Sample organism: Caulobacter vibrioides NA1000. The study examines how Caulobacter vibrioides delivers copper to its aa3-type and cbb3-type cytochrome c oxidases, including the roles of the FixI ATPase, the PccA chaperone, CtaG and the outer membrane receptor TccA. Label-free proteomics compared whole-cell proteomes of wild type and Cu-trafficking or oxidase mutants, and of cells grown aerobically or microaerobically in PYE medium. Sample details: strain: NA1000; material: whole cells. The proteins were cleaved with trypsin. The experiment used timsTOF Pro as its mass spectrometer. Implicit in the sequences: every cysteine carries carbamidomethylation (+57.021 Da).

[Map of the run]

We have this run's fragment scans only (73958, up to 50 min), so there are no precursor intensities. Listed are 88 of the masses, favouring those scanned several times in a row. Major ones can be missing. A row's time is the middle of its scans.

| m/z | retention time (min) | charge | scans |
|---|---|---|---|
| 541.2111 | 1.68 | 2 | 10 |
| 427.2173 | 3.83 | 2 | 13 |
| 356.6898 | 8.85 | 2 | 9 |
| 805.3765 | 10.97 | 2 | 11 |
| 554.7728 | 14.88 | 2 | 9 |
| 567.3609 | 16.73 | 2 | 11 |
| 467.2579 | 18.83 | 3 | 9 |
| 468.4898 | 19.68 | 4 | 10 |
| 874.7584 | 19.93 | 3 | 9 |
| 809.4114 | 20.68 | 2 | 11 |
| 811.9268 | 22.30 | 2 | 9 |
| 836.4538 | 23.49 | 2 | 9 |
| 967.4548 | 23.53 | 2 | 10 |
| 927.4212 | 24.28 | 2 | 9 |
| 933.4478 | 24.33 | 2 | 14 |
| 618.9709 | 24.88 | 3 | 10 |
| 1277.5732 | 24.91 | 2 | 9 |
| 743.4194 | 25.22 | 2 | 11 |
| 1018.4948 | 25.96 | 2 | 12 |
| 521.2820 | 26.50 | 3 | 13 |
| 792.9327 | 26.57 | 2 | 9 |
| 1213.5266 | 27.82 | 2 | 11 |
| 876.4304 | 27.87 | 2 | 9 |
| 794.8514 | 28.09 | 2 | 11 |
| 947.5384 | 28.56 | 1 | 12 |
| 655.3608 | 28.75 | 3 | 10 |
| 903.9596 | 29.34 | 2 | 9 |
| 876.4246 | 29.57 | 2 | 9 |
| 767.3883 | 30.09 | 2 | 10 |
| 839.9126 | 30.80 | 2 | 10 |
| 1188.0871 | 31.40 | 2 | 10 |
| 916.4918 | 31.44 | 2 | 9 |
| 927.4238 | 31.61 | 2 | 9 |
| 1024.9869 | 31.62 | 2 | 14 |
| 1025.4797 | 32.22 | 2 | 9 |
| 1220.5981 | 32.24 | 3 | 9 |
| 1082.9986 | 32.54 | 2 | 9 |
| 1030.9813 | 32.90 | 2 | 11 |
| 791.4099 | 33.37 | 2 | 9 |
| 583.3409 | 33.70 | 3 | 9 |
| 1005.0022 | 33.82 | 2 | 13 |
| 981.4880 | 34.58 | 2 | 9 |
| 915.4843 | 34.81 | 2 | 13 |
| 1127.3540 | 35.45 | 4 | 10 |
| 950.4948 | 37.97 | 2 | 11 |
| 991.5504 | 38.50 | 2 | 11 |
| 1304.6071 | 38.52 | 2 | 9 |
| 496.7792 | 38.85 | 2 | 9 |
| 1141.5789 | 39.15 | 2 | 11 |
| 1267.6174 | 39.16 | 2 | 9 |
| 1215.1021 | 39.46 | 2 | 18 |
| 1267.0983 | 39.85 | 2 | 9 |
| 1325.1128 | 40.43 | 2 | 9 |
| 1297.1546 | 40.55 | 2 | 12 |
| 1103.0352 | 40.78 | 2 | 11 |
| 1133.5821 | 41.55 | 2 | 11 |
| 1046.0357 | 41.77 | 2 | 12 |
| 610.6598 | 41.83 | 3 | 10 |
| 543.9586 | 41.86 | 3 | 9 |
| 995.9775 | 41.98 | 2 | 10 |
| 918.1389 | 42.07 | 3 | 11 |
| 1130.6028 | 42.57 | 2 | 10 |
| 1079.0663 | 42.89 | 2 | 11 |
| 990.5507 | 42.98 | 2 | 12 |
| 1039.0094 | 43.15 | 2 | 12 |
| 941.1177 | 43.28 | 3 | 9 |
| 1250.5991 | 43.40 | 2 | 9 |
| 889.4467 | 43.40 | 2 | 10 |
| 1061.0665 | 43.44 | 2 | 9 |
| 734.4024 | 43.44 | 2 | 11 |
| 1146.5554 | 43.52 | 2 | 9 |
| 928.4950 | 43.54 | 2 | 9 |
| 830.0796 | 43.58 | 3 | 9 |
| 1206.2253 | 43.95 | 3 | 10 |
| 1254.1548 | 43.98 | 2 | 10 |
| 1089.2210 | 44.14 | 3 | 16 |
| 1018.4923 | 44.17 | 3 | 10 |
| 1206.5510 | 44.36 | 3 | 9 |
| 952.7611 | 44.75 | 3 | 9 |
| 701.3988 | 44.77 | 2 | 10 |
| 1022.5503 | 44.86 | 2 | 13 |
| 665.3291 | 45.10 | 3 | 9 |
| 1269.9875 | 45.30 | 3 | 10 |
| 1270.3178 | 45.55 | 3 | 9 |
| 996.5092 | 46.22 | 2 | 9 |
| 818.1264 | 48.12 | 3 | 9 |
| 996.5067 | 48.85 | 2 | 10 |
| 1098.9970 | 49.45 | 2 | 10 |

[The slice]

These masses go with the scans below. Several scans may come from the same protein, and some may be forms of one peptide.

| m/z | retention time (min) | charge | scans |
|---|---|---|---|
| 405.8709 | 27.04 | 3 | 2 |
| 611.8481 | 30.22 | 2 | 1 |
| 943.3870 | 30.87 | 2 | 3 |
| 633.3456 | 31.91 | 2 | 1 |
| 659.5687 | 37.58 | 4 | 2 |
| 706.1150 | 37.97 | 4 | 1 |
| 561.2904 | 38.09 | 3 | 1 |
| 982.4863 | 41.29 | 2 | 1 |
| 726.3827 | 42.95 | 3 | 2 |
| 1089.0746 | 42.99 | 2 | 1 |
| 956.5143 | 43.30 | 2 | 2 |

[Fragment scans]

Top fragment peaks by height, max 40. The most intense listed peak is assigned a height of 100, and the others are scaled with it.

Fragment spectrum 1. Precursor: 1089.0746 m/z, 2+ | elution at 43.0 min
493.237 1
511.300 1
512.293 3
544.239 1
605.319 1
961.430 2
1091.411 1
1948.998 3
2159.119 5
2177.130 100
Plausible peptides:
1. IDNEAAAFELTQHLIGLGHK: low, 60%
2. another sequence or form: low, 40%
From: Transcriptional regulator xylR (xylR, A0A0H3CCI6), if the peptide is right
What each peak is: 511.300 = y5, 961.430 = b9, 1948.998 = y18, 2177.130 = parent

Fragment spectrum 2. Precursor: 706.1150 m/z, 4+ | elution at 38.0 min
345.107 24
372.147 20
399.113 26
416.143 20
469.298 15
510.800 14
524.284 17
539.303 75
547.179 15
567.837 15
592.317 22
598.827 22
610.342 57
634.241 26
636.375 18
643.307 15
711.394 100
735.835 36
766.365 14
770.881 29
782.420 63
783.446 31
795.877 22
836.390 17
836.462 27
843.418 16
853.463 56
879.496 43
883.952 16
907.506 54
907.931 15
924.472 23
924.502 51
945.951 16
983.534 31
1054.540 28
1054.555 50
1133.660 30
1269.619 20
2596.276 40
Plausible peptides:
1. LLAAEPRPTAIFAANDDMAAATAGVAHR: high, 90%
From: Transcriptional regulator xylR (xylR, A0A0H3CCI6)
What each peak is: 345.107 = int. NDD, 416.143 = int. ANDD, 510.800 = b10++, 539.303 = y5, 610.342 = y6, 643.307 = y13++, 711.394 = y7, 735.835 = y15++, 782.420 = y8, 836.390 = y17-NH3++, 853.463 = y9, 883.952 = b17++, 924.502 = y10, 1133.660 = b11

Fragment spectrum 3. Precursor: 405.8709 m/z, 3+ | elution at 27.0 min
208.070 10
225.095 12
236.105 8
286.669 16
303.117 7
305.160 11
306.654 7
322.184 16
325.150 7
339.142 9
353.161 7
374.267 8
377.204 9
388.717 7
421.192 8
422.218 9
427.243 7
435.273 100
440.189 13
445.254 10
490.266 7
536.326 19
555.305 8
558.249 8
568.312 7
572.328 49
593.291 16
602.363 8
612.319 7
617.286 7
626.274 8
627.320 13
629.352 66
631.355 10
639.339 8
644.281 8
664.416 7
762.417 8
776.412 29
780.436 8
Plausible peptides:
1. SHNTFGHLFR: very high, 99%
From: Chorismate synthase (aroC, B8H3W7)
What each peak is: 225.095 = b2, 286.669 = y4++, 305.160 = y2-NH3, 322.184 = y2, 339.142 = b3, 388.717 = y6++, 435.273 = y3, 440.189 = b4, 555.305 = y4-NH3, 572.328 = y4, 612.319 = y5-NH3, 626.274 = b6-H2O, 629.352 = y5, 644.281 = b6, 776.412 = y6

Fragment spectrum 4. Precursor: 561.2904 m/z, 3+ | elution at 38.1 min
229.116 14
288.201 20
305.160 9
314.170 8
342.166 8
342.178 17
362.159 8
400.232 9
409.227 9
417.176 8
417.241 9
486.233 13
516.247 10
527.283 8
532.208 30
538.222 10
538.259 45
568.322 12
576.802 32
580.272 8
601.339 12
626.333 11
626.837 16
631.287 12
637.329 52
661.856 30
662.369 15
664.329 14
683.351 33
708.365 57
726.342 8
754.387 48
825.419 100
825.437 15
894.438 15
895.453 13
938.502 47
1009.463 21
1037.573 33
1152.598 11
Plausible peptides:
1. LDMAVDVLAAHEEIR: very high, 99%
From: Magnesium and cobalt efflux protein corB (CCNA_03112, A0A0H3CDZ1)
What each peak is: 229.116 = b2, 288.201 = y2, 314.170 = int. VDV, 342.178 = y5++, 417.176 = int. DMAV, 417.241 = y3, 576.802 = y10++, 626.333 = y11++, 626.837 = y11++ M+1, 661.856 = y12++, 683.351 = y5, 726.342 = b7-H2O, 754.387 = y6, 825.419 = y7, 938.502 = y8, 1037.573 = y9, 1152.598 = y10

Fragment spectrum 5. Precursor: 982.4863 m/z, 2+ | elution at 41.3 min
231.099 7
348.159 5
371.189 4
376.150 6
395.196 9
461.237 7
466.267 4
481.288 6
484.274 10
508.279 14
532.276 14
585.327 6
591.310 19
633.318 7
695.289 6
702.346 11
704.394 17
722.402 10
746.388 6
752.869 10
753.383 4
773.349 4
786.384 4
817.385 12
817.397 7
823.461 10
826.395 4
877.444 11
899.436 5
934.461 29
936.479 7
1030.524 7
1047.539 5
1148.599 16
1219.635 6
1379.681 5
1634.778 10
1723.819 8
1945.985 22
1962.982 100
Plausible peptides:
1. ALGLETCATLGMLTADQAK: high, 90%
From: Biotin synthase (bioB, B8H640)
What each peak is: 461.237 = y4, 466.267 = b5-H2O, 484.274 = b5, 532.276 = y5, 585.327 = b6, 633.318 = y6, 877.444 = y8, 899.436 = b9-H2O, 934.461 = y9, 1030.524 = b10, 1047.539 = y10, 1148.599 = y11, 1219.635 = y12, 1379.681 = y13

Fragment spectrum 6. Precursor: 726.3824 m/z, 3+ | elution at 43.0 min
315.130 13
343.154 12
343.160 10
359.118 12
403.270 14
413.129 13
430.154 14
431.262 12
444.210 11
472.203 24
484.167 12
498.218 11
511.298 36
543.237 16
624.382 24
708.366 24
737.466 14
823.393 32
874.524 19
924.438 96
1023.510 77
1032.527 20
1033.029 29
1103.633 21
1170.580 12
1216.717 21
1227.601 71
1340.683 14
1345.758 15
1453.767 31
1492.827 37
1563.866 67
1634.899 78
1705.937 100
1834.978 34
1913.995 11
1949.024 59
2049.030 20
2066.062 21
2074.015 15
Plausible peptides:
1. IDNEAAAFELTQHLIGLGHK: very high, 99%
From: Transcriptional regulator xylR (xylR, A0A0H3CCI6)
What each peak is: 315.130 = int. NEA, 343.160 = b3, 359.118 = int. DNE, 430.154 = int. DNEA, 444.210 = a4, 472.203 = b4, 511.298 = y5, 543.237 = b5, 624.382 = y6, 737.466 = y7, 874.524 = y8, 1032.527 = y19++, 1033.029 = y19++ M+1, 1103.633 = y10, 1216.717 = y11, 1345.758 = y12, 1492.827 = y13, 1563.866 = y14, 1634.899 = y15, 1705.937 = y16, 1834.978 = y17, 1949.024 = y18

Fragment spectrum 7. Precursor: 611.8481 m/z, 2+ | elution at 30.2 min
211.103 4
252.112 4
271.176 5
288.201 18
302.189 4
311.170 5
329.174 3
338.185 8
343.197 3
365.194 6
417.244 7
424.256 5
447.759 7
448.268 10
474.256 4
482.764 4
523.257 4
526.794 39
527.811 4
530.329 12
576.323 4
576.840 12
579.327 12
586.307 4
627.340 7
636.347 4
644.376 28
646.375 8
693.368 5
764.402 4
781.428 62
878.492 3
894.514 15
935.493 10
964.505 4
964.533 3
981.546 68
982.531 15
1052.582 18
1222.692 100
Plausible peptides:
1. AVASLHNLELR: very high, 99%
From: FecR family protein (CCNA_00595, A0A0H3C798)
What each peak is: 271.176 = y2-NH3, 288.201 = y2, 311.170 = b4-H2O, 338.185 = b7-H2O++, 365.194 = int. LHN, 417.244 = y3, 424.256 = b5-H2O, 447.759 = y7++, 482.764 = y8-NH3++, 526.794 = y9++, 530.329 = y4, 576.323 = y10++, 579.327 = b6, 627.340 = y5-NH3, 644.376 = y5, 693.368 = b7, 764.402 = y6-NH3, 781.428 = y6, 894.514 = y7, 935.493 = b9, 981.546 = y8, 1052.582 = y9, 1222.692 = parent

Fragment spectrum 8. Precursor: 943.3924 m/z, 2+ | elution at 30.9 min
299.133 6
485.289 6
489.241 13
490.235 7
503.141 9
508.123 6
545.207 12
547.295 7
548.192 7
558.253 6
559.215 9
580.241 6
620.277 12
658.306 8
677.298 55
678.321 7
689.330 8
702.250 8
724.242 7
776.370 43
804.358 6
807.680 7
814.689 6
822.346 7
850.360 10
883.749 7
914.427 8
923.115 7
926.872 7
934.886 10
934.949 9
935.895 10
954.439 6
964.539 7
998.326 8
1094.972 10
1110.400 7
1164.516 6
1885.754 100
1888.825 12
Plausible peptides:
1. DAGMSTCCGGIVGMGEQR: high, 90%
From: Biotin synthase (bioB, B8H640)
What each peak is: 489.241 = y4, 545.207 = b6-H2O, 620.277 = y5, 677.298 = y6, 776.370 = y7, 850.360 = y16++, 934.886 = parent-NH3++, 1110.400 = b11, 1885.754 = parent

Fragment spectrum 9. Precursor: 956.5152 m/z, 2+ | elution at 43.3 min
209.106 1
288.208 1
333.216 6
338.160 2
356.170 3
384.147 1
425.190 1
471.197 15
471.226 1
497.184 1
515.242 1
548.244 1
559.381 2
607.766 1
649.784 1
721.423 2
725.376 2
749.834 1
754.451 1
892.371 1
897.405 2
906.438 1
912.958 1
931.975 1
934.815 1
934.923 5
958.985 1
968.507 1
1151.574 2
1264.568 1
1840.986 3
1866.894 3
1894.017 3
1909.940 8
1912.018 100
Plausible peptides:
1. AHFDPSEIQLSQLLSVK: high, 90%
From: Biotin synthase (bioB, B8H640)
What each peak is: 209.106 = b2, 333.216 = y3, 338.160 = b3-H2O, 356.170 = b3, 471.197 = b4, 559.381 = y5, 721.423 = y13++, 897.405 = b8, 1840.986 = y16, 1912.018 = parent

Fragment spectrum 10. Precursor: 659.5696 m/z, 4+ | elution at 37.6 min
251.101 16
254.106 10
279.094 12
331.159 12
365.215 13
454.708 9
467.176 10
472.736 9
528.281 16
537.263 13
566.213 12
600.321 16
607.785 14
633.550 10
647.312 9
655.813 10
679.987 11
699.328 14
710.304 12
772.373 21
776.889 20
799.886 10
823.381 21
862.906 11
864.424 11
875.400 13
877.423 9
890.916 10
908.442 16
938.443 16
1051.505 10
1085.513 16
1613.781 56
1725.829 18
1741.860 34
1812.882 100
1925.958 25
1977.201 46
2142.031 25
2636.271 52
Plausible peptides:
1. SKDYSEIAQAFRPGHADYAYFAK: high, 90%
From: Chorismate synthase (aroC, B8H3W7)
What each peak is: 251.101 = int. YS, 331.159 = b3, 365.215 = y3, 528.281 = y4, 710.304 = b6, 823.381 = b7, 862.906 = y15-NH3++, 877.423 = y7, 1085.513 = y9, 1613.781 = y14, 1741.860 = y15, 1812.882 = y16, 1925.958 = y17, 2142.031 = y19

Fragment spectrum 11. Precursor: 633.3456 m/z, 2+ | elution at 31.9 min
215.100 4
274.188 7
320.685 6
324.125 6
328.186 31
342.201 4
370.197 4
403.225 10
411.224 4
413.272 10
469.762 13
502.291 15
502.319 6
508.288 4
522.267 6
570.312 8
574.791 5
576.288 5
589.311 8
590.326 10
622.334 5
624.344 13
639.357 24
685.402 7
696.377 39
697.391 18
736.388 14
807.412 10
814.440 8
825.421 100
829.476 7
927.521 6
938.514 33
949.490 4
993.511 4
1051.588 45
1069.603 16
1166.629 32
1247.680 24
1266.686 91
Plausible peptides:
1. VDLLEGHVEVR: very high, 99%
From: FecR family protein (CCNA_00595, A0A0H3C798)
What each peak is: 215.100 = b2, 274.188 = y2, 328.186 = b3, 342.201 = int. DLL, 403.225 = y3, 469.762 = y8++, 502.291 = y4, 570.312 = b5, 622.334 = y5-NH3, 624.344 = parent-H2O++, 639.357 = y5, 696.377 = y6, 807.412 = y7-H2O, 825.421 = y7, 938.514 = y8, 1051.588 = y9, 1166.629 = y10

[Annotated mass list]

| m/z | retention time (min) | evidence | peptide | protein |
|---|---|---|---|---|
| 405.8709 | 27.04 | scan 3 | SHNTFGHLFR | aroC |
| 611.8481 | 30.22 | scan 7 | AVASLHNLELR | FecR family protein (A0A0H3C798) |
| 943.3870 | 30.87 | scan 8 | DAGMSTCCGGIVGMGEQR | bioB |
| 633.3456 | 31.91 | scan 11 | VDLLEGHVEVR | FecR family protein (A0A0H3C798) |
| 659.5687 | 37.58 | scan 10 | SKDYSEIAQAFRPGHADYAYFAK | aroC |
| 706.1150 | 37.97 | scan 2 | LLAAEPRPTAIFAANDDMAAATAGVAHR | xylR |
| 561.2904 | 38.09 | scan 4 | LDMAVDVLAAHEEIR | Magnesium and cobalt efflux protein corB (A0A0H3CDZ1) |
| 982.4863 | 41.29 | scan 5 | ALGLETCATLGMLTADQAK | bioB |
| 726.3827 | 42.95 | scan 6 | IDNEAAAFELTQHLIGLGHK | xylR |
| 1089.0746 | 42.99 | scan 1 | IDNEAAAFELTQHLIGLGHK (uncertain) | xylR, if the peptide is right |
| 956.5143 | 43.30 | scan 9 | AHFDPSEIQLSQLLSVK | bioB |

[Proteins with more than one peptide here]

- Scans 2 and 6: 2 peptides of Transcriptional regulator xylR (xylR, A0A0H3CCI6). These scans cover residues 172-191 and 245-272 of its 351 residues. Scan 1 may belong here too.
- Scans 3 and 10: 2 peptides of Chorismate synthase (aroC, B8H3W7). These scans cover residues 2-11 and 98-120 of its 372 residues.
- Scans 5, 8 and 9: 3 peptides of Biotin synthase (bioB, B8H640). These scans cover residues 38-54, 127-145 and 187-204 of its 341 residues.
- Scans 7 and 11: 2 peptides of FecR family protein (CCNA_00595, A0A0H3C798). These scans cover residues 206-216 and 308-318 of its 329 residues.